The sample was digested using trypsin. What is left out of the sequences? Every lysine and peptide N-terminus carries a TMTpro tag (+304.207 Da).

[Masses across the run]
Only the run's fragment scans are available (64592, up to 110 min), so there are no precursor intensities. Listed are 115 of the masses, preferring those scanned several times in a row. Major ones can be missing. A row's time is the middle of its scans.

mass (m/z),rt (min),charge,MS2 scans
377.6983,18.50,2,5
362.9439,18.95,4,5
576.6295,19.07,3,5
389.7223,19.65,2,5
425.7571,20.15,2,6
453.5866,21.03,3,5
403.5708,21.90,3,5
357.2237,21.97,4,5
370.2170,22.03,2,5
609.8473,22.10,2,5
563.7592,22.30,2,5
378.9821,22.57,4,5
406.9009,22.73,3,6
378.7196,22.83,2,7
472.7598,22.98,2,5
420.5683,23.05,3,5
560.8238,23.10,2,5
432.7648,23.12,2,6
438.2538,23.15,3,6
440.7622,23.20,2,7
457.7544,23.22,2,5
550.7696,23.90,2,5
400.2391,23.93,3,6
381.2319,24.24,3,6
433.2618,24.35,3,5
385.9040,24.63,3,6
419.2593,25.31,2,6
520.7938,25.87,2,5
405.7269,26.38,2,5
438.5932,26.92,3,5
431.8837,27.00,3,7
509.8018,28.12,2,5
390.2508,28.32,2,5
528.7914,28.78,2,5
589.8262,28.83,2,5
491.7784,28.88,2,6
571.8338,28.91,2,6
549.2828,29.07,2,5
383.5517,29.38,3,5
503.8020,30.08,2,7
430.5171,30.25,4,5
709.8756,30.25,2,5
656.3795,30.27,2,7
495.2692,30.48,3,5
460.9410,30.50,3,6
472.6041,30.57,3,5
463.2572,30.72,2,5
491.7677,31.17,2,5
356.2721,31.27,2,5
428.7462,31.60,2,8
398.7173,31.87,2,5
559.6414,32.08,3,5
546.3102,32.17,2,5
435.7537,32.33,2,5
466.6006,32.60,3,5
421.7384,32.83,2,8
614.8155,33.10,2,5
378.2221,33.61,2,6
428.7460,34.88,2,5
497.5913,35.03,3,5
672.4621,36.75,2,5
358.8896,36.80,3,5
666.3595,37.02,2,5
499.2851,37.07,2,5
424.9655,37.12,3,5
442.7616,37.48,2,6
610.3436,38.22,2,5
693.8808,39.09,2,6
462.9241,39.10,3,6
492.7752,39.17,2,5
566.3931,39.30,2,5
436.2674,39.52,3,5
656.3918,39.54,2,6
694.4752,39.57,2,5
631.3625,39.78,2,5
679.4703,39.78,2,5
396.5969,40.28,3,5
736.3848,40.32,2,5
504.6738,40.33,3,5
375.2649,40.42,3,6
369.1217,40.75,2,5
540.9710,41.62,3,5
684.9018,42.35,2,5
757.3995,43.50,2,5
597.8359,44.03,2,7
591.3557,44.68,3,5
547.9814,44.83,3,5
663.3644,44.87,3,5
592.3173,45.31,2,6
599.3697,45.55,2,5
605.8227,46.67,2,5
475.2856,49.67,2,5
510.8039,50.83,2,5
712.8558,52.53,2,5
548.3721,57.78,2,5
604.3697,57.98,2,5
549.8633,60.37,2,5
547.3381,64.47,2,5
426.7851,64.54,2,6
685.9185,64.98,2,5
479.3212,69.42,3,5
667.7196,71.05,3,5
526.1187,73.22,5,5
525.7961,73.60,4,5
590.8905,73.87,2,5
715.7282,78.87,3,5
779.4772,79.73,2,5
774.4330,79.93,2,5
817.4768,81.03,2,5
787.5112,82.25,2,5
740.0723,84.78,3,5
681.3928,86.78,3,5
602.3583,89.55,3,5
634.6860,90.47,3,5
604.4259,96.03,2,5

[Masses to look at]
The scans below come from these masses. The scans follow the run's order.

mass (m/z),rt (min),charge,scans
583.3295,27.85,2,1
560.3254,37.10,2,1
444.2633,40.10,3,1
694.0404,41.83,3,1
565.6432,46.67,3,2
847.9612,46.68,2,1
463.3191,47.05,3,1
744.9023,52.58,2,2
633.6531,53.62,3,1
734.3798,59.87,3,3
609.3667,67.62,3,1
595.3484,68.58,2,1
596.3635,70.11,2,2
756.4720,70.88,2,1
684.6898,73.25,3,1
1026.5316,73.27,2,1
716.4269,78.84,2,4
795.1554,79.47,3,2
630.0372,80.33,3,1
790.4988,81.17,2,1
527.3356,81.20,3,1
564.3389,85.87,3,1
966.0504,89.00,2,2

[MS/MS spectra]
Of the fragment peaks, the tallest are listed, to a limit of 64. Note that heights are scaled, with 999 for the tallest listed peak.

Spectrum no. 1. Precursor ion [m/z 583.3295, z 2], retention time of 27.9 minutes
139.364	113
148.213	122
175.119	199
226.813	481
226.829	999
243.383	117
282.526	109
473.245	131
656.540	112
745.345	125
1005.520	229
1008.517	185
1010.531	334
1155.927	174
Best match: not identified

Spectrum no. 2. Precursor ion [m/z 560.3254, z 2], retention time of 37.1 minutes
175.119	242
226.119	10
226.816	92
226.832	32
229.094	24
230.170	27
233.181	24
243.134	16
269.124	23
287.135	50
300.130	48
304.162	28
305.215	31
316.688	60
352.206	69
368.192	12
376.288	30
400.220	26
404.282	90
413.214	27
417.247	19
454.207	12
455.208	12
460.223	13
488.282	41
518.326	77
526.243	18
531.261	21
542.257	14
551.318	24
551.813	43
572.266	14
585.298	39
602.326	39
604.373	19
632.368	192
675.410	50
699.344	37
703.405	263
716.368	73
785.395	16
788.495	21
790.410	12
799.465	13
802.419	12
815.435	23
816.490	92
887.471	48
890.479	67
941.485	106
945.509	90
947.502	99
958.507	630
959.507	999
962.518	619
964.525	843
Best match: VNNAIER
Confidence: 0.99
Peak assignments: y1 = 175.119; y2-NH3 = 287.135; int NNA = 300.130; y2 = 304.162; tag ion = 305.215; a1 = 376.288; y3-NH3 = 400.220; b1 = 404.282; int NNAI = 413.214; y3 = 417.247; y4 = 488.282; b2 = 518.326; prec-H2O²⁺ = 551.318; prec-NH3²⁺ = 551.813; y5-NH3 = 585.298; y5 = 602.326; a3 = 604.373; b3 = 632.368; a4 = 675.410; y6-NH3 = 699.344; b4 = 703.405; y6 = 716.368; a5 = 788.495; b5-NH3 = 799.465; b5 = 816.490

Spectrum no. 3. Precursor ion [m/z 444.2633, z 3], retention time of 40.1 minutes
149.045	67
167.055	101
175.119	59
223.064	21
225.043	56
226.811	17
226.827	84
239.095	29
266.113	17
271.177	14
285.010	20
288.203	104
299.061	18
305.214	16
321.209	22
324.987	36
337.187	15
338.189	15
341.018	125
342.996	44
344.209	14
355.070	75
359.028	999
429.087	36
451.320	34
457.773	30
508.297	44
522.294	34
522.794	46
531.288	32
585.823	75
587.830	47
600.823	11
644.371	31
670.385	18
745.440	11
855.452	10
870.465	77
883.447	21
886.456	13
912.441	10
Best match: RPEINEIR
Confidence: 0.99
Peak assignments: y1 = 175.119; y2-NH3 = 271.177; y2 = 288.203; tag ion = 305.214; b3²⁺ = 344.209; b5²⁺ = 457.773; b6²⁺ = 522.294; y4 = 531.288; y5 = 644.371; b3-NH3 = 670.385; y7 = 870.465

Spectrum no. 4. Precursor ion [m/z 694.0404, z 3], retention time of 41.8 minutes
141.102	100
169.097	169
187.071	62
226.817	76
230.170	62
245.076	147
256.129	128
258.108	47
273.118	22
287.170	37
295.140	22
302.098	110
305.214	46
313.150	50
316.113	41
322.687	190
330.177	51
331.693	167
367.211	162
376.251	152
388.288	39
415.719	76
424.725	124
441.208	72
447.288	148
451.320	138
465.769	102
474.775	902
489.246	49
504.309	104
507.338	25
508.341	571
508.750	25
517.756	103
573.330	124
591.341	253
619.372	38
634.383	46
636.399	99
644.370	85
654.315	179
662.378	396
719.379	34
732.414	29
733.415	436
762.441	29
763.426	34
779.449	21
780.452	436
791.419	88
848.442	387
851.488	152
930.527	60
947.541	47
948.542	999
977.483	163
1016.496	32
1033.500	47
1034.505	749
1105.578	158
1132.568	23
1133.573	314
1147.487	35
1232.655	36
Best match: AAGSAADQGVPASGQGK
Confidence: 0.90
Peak assignments: int PA-CO = 141.102; int PA = 169.097; int AD = 187.071; int PAS = 256.129; int AAD = 258.108; int SGQ = 273.118; tag ion = 305.214; int PASG = 313.150; b1 = 376.251; int PASGQ = 441.208; b2 = 447.288; y1 = 451.320; y7-H2O²⁺ = 465.769; y7²⁺ = 474.775; b3 = 504.309; y2 = 508.341; b4-H2O = 573.330; b4 = 591.341; y3-NH3 = 619.372; a5 = 634.383; y3 = 636.399; b5-H2O = 644.370; b5 = 662.378; b6 = 733.415; y5-H2O = 762.441; y5-NH3 = 763.426; y5 = 780.452; b7 = 848.442; y6 = 851.488; y7-H2O = 930.527; y7 = 948.542; b9-NH3 = 1016.496

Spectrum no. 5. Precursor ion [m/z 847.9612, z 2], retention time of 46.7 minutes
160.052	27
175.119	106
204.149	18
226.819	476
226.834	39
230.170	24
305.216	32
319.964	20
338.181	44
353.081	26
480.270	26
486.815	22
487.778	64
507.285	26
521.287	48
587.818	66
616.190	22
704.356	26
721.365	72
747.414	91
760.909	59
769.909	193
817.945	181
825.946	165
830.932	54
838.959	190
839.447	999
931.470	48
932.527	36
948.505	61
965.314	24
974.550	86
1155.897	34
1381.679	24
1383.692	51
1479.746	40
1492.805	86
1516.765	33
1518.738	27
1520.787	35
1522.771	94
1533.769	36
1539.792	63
Best match: SEAEARPTNFIR
Confidence: 0.90
Peak assignments: y1 = 175.119; tag ion = 305.216; y8²⁺ = 487.778; b2 = 521.287; y10²⁺ = 587.818; b10²⁺ = 704.356; b4 = 721.365; y6 = 747.414; b11²⁺ = 760.909; prec-H2O²⁺ = 838.959; prec-NH3²⁺ = 839.447; b6-NH3 = 931.470; b6 = 948.505; y8 = 974.550; a11 = 1492.805; b11 = 1520.787

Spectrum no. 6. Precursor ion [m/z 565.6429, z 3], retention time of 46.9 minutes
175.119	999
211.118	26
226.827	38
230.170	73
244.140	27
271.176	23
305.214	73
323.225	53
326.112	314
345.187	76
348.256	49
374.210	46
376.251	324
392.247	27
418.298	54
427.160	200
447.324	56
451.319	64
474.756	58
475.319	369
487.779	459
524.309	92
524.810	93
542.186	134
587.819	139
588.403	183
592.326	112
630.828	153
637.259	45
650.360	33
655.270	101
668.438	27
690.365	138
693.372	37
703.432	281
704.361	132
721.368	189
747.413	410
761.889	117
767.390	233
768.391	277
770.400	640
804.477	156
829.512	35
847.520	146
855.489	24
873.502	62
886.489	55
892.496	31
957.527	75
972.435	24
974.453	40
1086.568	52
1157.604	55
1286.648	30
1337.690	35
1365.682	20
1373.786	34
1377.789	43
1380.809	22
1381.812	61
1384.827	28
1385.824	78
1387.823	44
Same neutral mass as scan 5, in a different charge state and at about the same time. Recurring here: that scan's b4, b10²⁺, y1, y6, y8²⁺ and y10²⁺.
Best match: SEAEARPTNFIR
Confidence: 0.99
Peak assignments: y1 = 175.119; y2-NH3 = 271.176; tag ion = 305.214; y6²⁺ = 374.210; b1 = 392.247; b6²⁺ = 474.756; y8²⁺ = 487.779; y10²⁺ = 587.819; b3 = 592.326; b9²⁺ = 630.828; y5 = 650.360; a4 = 693.372; b10²⁺ = 704.361; b4 = 721.368; y6 = 747.413; y7-NH3 = 886.489; y8-NH3 = 957.527; y9-NH3 = 1086.568; y10-NH3 = 1157.604; y11-NH3 = 1286.648

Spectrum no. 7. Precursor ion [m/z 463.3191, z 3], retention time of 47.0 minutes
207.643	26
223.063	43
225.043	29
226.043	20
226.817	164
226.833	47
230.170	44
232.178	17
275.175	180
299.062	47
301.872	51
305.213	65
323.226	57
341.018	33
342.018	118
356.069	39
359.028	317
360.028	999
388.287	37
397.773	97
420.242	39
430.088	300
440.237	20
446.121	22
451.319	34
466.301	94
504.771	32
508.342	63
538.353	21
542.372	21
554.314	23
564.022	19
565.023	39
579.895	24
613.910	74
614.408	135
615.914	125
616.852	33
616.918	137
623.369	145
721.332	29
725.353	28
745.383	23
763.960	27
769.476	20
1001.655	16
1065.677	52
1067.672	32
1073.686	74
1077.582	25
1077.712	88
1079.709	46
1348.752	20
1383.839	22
Best match: unassigned

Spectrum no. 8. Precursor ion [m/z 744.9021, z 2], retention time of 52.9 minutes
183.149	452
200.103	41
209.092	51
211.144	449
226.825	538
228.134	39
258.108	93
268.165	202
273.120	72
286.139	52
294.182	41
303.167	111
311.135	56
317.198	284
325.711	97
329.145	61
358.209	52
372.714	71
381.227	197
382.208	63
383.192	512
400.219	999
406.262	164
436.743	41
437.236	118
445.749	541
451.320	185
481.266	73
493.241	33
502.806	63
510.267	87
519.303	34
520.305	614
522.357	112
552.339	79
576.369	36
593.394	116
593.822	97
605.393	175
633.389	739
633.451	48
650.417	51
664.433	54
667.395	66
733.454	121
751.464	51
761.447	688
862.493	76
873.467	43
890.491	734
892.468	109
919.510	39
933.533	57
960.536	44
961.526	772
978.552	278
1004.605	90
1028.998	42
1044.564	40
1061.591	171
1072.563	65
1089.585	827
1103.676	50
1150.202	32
Best match: TNLQEAQPLGN
Confidence: 0.98
Peak assignments: int PL-CO = 183.149; int AQ = 200.103; int PL = 211.144; int NL = 228.134; int QE = 258.108; int PLG = 268.165; y3-NH3 = 286.139; y3 = 303.167; int QEA-H2O = 311.135; int QEA = 329.145; y4-H2O = 382.208; y4-NH3 = 383.192; y4 = 400.219; b1 = 406.262; b2 = 520.305; a3 = 605.393; b3 = 633.389; a4 = 733.454; b4 = 761.447; a5 = 862.493; b5-NH3 = 873.467; b5 = 890.491; a6 = 933.533; b6 = 961.526; a7 = 1061.591; b7-NH3 = 1072.563; b7 = 1089.585

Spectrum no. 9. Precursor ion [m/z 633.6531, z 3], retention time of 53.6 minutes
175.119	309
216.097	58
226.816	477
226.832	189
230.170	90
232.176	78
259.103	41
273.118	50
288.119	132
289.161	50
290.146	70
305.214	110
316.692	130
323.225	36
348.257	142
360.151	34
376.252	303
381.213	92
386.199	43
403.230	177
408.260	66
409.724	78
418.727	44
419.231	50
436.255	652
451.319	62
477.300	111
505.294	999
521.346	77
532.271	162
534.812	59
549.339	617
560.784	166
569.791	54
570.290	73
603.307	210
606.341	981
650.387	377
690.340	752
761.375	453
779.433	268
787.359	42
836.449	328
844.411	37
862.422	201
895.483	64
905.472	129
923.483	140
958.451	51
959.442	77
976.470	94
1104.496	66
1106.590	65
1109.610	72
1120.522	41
Best match: MITEGSNTASAEIDR
Confidence: 0.99
Peak assignments: y1 = 175.119; int NT = 216.097; int GSN = 259.103; y2-NH3 = 273.118; int TEG = 288.119; y2 = 290.146; tag ion = 305.214; int GSNT = 360.151; y3-NH3 = 386.199; y3 = 403.230; a1 = 408.260; b1 = 436.255; a2 = 521.346; y4 = 532.271; b2 = 549.339; y5 = 603.307; b3 = 650.387; y6 = 690.340; y7 = 761.375; b4 = 779.433; b5 = 836.449; y8-H2O = 844.411; y8 = 862.422; a6 = 895.483; b6-H2O = 905.472; b6 = 923.483; y9-H2O = 958.451; y9-NH3 = 959.442; y9 = 976.470; y11 = 1120.522

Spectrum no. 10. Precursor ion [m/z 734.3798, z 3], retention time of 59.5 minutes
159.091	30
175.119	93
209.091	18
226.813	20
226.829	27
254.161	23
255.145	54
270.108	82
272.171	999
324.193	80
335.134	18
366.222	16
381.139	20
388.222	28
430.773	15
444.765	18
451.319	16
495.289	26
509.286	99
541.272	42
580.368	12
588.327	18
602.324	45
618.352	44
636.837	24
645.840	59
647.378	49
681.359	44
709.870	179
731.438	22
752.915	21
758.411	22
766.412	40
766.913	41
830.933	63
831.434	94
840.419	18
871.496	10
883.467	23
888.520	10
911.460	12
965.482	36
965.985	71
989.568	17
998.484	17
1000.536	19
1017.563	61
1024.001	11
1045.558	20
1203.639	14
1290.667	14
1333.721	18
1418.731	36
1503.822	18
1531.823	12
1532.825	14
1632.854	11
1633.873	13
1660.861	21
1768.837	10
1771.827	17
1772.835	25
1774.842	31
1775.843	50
Best match: RADQIQ(deam)WSAGIEPGDPR
Confidence: 0.99
Peak assignments: Imm-W = 159.091; y1 = 175.119; y2-H2O = 254.161; y2-NH3 = 255.145; int PGD = 270.108; y2 = 272.171; b3²⁺ = 324.193; b4²⁺ = 388.222; b5²⁺ = 444.765; b6²⁺ = 509.286; y5 = 541.272; b7²⁺ = 602.324; b8-H2O²⁺ = 636.837; b8²⁺ = 645.840; b3 = 647.378; b9²⁺ = 681.359; b10²⁺ = 709.870; b4-NH3 = 758.411; b11²⁺ = 766.412; b11²⁺ M+1 = 766.913; b12²⁺ = 830.933; b12²⁺ M+1 = 831.434; y8 = 840.419; b5-NH3 = 871.496; b5 = 888.520; y9 = 911.460; b15²⁺ = 965.482; b15²⁺ M+1 = 965.985; a6 = 989.568; y10 = 998.484; b6-NH3 = 1000.536; b6 = 1017.563; b7 = 1203.639; b8 = 1290.667; b10 = 1418.731; a11 = 1503.822; b11 = 1531.823; b11 M+1 = 1532.825; a12 = 1632.854; b12 = 1660.861

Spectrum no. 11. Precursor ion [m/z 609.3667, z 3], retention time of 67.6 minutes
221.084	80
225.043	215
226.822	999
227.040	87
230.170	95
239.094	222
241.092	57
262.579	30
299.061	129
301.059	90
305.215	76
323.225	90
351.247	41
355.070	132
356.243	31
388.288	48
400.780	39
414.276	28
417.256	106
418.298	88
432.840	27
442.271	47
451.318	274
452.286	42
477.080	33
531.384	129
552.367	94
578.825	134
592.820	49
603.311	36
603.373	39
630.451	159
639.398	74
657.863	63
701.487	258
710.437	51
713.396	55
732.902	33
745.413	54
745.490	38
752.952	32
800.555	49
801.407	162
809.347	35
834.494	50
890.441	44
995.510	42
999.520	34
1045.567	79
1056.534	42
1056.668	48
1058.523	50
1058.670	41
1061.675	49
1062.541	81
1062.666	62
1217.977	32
Best match: LIVAVNSDASTK
Confidence: 0.99
Peak assignments: tag ion = 305.215; b1 = 418.298; y1 = 451.318; b2 = 531.384; y2 = 552.367; b3 = 630.451; y3 = 639.398; b4 = 701.487; y4 = 710.437; b5 = 800.555

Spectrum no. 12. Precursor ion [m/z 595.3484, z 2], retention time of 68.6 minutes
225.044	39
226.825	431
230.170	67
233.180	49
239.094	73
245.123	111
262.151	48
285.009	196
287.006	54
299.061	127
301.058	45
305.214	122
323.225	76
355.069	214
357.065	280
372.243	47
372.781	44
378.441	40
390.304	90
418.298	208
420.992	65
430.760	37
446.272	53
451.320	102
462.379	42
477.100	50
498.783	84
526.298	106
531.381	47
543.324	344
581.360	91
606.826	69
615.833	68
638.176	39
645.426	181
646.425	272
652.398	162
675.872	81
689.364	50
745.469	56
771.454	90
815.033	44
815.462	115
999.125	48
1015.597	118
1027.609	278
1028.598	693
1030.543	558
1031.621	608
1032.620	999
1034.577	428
Best match: IYAYLSR
Confidence: 0.90
Peak assignments: y2-NH3 = 245.123; y2 = 262.151; tag ion = 305.214; a1 = 390.304; b1 = 418.298; b2 = 581.360; b3 = 652.398; b4 = 815.462

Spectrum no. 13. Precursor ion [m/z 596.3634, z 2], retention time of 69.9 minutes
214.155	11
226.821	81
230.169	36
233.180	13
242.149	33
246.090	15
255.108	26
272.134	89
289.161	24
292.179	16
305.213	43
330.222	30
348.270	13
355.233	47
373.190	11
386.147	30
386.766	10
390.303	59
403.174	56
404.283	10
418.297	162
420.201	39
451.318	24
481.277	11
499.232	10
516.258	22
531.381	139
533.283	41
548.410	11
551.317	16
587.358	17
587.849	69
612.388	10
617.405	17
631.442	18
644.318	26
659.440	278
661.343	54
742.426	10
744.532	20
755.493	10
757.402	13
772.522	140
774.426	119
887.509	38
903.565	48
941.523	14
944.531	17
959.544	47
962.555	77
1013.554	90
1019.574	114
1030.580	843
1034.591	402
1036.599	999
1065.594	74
Best match: LIQIMNR
Confidence: 0.95
Peak assignments: y2-NH3 = 272.134; y2 = 289.161; tag ion = 305.213; int IQI = 355.233; int QIM = 373.190; a1 = 390.303; y3-NH3 = 403.174; b1 = 418.297; y3 = 420.201; y4-NH3 = 516.258; b2 = 531.381; y4 = 533.283; prec-H2O²⁺ = 587.358; prec-NH3²⁺ = 587.849; a3 = 631.442; y5-NH3 = 644.318; b3 = 659.440; y5 = 661.343; a4 = 744.532; b4-NH3 = 755.493; y6-NH3 = 757.402; b4 = 772.522; y6 = 774.426; b5 = 903.565

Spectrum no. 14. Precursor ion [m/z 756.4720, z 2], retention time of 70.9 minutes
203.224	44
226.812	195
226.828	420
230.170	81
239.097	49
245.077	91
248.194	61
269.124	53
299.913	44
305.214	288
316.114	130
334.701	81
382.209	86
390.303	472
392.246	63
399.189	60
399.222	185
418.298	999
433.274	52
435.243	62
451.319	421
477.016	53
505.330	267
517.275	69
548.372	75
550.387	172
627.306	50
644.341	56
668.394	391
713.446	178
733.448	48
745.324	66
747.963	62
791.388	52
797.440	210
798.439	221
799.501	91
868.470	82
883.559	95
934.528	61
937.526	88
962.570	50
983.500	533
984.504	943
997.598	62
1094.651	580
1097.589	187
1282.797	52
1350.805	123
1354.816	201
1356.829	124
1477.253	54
Best match: IPNGLYVK
Confidence: 0.75
Competing matches: anything else (0.25)
Peak assignments: int PNG = 269.124; tag ion = 305.214; int PNGL = 382.209; a1 = 390.303; b1 = 418.298; y1 = 451.319; y2 = 550.387; int PNGLYV = 644.341; y3 = 713.446; prec-NH3²⁺ = 747.963; b5 = 799.501; y5 = 883.559; b6 = 962.570; y6 = 997.598; y7 = 1094.651

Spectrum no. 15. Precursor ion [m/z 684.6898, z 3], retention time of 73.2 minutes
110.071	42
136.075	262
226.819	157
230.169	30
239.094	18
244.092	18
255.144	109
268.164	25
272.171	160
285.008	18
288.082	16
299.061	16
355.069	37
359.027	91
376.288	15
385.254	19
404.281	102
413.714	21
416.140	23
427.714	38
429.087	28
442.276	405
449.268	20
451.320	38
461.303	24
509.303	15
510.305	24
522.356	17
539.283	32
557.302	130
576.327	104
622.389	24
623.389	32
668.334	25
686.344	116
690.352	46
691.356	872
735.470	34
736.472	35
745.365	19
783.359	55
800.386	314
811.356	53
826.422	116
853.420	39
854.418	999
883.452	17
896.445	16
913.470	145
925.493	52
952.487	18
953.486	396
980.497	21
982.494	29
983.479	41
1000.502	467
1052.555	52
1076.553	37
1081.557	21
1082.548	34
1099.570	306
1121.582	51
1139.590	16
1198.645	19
Best match: VGDDYVVSLNEDGLPR
Confidence: 0.99
Peak assignments: Imm-Y = 136.075; int NE = 244.092; y2-NH3 = 255.144; int GLP = 268.164; y2 = 272.171; int GDD = 288.082; a1 = 376.288; y3 = 385.254; b1 = 404.281; int NEDG = 416.140; y4 = 442.276; b2 = 461.303; y5 = 557.302; b3 = 576.327; y6-H2O = 668.334; y6 = 686.344; b4 = 691.356; y7-NH3 = 783.359; y7 = 800.386; a5 = 826.422; b5 = 854.418; y8-NH3 = 896.445; y8 = 913.470; a6 = 925.493; b6 = 953.486; y9-H2O = 982.494; y9-NH3 = 983.479; y9 = 1000.502; b7 = 1052.555; y10-H2O = 1081.557; y10-NH3 = 1082.548; y10 = 1099.570; b8-H2O = 1121.582; b8 = 1139.590; y11 = 1198.645

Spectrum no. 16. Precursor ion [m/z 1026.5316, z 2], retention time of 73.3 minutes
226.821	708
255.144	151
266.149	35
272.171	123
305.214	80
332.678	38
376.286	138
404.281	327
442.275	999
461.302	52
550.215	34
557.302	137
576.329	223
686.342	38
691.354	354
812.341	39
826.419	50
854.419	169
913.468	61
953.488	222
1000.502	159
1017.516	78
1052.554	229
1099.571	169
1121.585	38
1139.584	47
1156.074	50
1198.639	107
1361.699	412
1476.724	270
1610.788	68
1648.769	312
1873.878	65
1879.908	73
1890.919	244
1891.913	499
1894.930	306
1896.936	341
The same neutral mass as scan 15, in a different charge state and at about the same time. The peaks in common include scan 15's y2, y4, y5, y6, y8, y9, y10 and y11.
Best match: VGDDYVVSLNEDGLPR
Confidence: 0.99
Peak assignments: y2-NH3 = 255.144; y2 = 272.171; tag ion = 305.214; a1 = 376.286; b1 = 404.281; y4 = 442.275; b2 = 461.302; y5 = 557.302; b3 = 576.329; y6 = 686.342; b4 = 691.354; a5 = 826.419; b5 = 854.419; y8 = 913.468; b6 = 953.488; y9 = 1000.502; prec-H2O²⁺ = 1017.516; b7 = 1052.554; y10 = 1099.571; b8-H2O = 1121.585; b8 = 1139.584; y11 = 1198.639; y12 = 1361.699; y13 = 1476.724; b12 = 1610.788; y15 = 1648.769

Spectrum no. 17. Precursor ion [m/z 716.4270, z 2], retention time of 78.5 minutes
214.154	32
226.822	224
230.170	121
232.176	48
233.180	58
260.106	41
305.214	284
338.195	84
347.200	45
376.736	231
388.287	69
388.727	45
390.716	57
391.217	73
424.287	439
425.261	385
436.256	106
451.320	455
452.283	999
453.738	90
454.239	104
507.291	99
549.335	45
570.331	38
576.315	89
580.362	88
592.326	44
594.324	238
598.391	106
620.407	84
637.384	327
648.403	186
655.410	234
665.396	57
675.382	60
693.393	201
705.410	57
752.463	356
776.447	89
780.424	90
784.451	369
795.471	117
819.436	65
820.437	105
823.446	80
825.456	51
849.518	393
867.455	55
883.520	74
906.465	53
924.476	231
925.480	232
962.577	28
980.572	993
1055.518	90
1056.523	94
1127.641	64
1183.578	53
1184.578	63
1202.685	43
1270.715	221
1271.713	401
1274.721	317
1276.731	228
Best match: FPVFGEK
Confidence: 0.99
Peak assignments: tag ion = 305.214; a1 = 424.287; y1 = 451.320; b1 = 452.283; b2 = 549.335; y2 = 580.362; a3 = 620.407; y3 = 637.384; b3 = 648.403; y4 = 784.451; b4 = 795.471; y5 = 883.520; y6 = 980.572
Apparently also in the isolation window: MASVSSGMQLPPGFK/3 at m/z 715.73, with b2 = 507.291; b3 = 594.324; y2 = 598.391; y3 = 655.410; b4 = 693.393; y4 = 752.463; b5 = 780.424; y5 = 849.518; b6 = 867.455; b7 = 924.476; b8 = 1055.518; b9 = 1183.578

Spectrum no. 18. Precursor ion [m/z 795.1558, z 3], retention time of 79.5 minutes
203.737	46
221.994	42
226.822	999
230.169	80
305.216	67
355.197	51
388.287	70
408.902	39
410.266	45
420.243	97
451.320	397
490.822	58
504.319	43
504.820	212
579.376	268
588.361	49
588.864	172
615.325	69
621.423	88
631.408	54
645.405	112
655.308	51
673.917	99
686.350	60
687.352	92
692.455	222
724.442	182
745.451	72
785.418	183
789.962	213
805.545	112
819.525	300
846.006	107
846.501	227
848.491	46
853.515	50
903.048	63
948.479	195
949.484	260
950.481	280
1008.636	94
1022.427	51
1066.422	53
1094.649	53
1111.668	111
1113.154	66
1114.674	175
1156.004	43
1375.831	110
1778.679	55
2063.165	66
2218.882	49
Best match: DGKVPALGTMLIQK
Confidence: 0.99
Peak assignments: tag ion = 305.216; b1 = 420.243; y1 = 451.320; b4²⁺ = 504.820; y2 = 579.376; b6²⁺ = 588.864; b7²⁺ = 645.405; b8²⁺ = 673.917; y3 = 692.455; b9²⁺ = 724.442; b10²⁺ = 789.962; y4 = 805.545; b11²⁺ = 846.501; b12²⁺ = 903.048; b4 = 1008.636; y7 = 1094.649; y10 = 1375.831

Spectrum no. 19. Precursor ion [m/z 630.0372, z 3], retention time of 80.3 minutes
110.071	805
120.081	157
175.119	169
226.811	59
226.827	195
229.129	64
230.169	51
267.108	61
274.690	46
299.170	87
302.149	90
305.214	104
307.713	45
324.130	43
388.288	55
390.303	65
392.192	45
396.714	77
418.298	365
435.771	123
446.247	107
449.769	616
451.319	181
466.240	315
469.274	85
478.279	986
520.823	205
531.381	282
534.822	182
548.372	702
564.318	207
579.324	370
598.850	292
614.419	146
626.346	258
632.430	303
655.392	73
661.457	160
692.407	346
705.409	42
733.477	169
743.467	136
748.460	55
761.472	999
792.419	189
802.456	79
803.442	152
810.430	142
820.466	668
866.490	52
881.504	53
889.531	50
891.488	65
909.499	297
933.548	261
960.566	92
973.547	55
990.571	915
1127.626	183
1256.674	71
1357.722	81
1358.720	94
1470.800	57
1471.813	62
Best match: LLTEHGIQLLGYAR
Confidence: 0.99
Peak assignments: Imm-H = 110.071; y1 = 175.119; y2-NH3 = 229.129; int EH = 267.108; int GIQ = 299.170; tag ion = 305.214; int EHG = 324.130; a1 = 390.303; y3-NH3 = 392.192; b1 = 418.298; b5²⁺ = 449.769; y4 = 466.240; b6-H2O²⁺ = 469.274; b6²⁺ = 478.279; b2 = 531.381; b7²⁺ = 534.822; y10²⁺ = 564.318; y5 = 579.324; b8²⁺ = 598.850; b3-H2O = 614.419; b3 = 632.430; b9²⁺ = 655.392; y6 = 692.407; a4 = 733.477; b4-H2O = 743.467; b4 = 761.472; y7-NH3 = 803.442; y7 = 820.466; y8 = 933.548; y9-NH3 = 973.547; y9 = 990.571; y10 = 1127.626; y11 = 1256.674; y12 = 1357.722; y12 M+1 = 1358.720; y13 = 1470.800; y13 M+1 = 1471.813

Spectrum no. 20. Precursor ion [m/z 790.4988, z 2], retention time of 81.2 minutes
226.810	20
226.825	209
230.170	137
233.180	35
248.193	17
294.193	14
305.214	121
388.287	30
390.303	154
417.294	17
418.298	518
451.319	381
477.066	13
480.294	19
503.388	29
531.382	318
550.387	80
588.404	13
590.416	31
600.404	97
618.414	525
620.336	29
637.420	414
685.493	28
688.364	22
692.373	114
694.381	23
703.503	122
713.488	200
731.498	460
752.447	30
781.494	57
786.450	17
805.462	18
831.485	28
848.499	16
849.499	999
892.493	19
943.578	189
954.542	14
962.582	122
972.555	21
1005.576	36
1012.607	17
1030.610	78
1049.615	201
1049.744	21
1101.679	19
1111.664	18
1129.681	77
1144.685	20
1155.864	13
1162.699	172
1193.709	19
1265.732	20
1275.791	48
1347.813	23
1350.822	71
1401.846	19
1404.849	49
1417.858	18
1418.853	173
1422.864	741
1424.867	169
Best match: LLSLPDSVK
Confidence: 0.99
Peak assignments: tag ion = 305.214; a1 = 390.303; b1 = 418.298; y1 = 451.319; a2 = 503.388; b2 = 531.382; y2 = 550.387; a3 = 590.416; b3-H2O = 600.404; b3 = 618.414; y3 = 637.420; a4 = 703.503; b4-H2O = 713.488; b4 = 731.498; y4 = 752.447; prec-H2O²⁺ = 781.494; y5-H2O = 831.485; y5 = 849.499; b6 = 943.578; y6 = 962.582; b7-H2O = 1012.607; b7 = 1030.610; y7 = 1049.615; a8 = 1101.679; b8-H2O = 1111.664; b8 = 1129.681; y8-H2O = 1144.685; y8 = 1162.699

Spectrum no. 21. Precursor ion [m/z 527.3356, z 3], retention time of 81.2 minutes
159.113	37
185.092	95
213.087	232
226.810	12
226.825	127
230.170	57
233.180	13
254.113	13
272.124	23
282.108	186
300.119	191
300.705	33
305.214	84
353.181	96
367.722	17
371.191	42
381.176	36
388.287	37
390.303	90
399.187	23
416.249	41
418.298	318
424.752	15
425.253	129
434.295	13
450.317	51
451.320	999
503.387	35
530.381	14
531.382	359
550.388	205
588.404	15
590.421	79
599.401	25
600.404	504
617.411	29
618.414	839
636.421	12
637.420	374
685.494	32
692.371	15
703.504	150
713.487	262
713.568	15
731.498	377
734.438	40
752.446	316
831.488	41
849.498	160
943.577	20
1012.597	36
Same neutral mass as scan 20, at another charge and at about the same time. The peaks in common include that scan's b3, b4, b6, y1, y2, y3, y4 and y5.
Best match: LLSLPDSVK
Confidence: 0.99
Peak assignments: int PD-CO = 185.092; int PD = 213.087; int PDS-H2O = 282.108; int PDS = 300.119; tag ion = 305.214; y4-H2O²⁺ = 367.722; a1 = 390.303; int PDSV = 399.187; y5-H2O²⁺ = 416.249; b1 = 418.298; y5²⁺ = 425.253; y1-NH3 = 434.295; y1 = 451.320; a2 = 503.387; b2 = 531.382; y2 = 550.388; a3 = 590.421; b3-H2O = 600.404; b3 = 618.414; y3 = 637.420; a4 = 703.504; b4-H2O = 713.487; b4 = 731.498; y4-H2O = 734.438; y4 = 752.446; y5-H2O = 831.488; y5 = 849.498; b6 = 943.577; b7-H2O = 1012.597

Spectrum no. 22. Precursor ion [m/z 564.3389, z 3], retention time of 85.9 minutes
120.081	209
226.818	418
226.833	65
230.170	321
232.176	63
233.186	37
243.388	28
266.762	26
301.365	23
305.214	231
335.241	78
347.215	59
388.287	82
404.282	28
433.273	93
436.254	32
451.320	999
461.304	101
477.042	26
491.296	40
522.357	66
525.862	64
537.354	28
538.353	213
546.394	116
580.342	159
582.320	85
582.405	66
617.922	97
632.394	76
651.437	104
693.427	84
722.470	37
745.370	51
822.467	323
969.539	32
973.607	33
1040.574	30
Best match: QFIEFALSK
Confidence: 0.99
Peak assignments: Imm-F = 120.081; tag ion = 305.214; b1 = 433.273; y1 = 451.320; y2 = 538.353; b2 = 580.342; y3 = 651.437; b3 = 693.427; y4 = 722.470; b4 = 822.467; b5 = 969.539; b6 = 1040.574

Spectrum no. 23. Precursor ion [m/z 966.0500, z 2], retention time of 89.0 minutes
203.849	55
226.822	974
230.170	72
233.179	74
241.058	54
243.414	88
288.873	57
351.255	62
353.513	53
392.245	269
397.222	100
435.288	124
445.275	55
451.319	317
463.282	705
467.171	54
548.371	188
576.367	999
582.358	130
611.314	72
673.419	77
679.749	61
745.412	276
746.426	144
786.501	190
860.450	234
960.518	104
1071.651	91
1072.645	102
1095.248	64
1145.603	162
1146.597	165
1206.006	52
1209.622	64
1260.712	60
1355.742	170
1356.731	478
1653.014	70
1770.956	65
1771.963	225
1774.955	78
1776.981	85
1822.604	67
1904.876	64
Best match: SALPIWVDYMK
Confidence: 0.99
Peak assignments: b1 = 392.245; int PIW = 397.222; a2 = 435.288; b2-H2O = 445.275; y1 = 451.319; b2 = 463.282; a3 = 548.371; b3 = 576.367; y2 = 582.358; int PIWVD = 611.314; b4 = 673.419; b5 = 786.501; y4 = 860.450; b7 = 1071.651; b7 M+1 = 1072.645; y6 = 1145.603; y6 M+1 = 1146.597; y8 = 1355.742

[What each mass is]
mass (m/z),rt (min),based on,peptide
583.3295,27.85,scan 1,not assigned
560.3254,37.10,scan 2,VNNAIER
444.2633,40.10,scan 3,RPEINEIR
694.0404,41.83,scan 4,AAGSAADQGVPASGQGK
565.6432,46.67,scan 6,SEAEARPTNFIR
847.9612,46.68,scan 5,SEAEARPTNFIR
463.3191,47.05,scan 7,not assigned
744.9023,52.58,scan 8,TNLQEAQPLGN
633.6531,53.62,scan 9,MITEGSNTASAEIDR
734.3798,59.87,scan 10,RADQIQ(deam)WSAGIEPGDPR
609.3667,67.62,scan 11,LIVAVNSDASTK
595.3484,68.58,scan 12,IYAYLSR
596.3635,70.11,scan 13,LIQIMNR
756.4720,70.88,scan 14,IPNGLYVK (uncertain)
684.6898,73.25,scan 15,VGDDYVVSLNEDGLPR
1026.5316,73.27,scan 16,VGDDYVVSLNEDGLPR
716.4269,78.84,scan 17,FPVFGEK
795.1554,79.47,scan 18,DGKVPALGTMLIQK
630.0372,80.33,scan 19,LLTEHGIQLLGYAR
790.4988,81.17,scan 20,LLSLPDSVK
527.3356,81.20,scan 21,LLSLPDSVK
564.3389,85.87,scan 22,QFIEFALSK
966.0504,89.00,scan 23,SALPIWVDYMK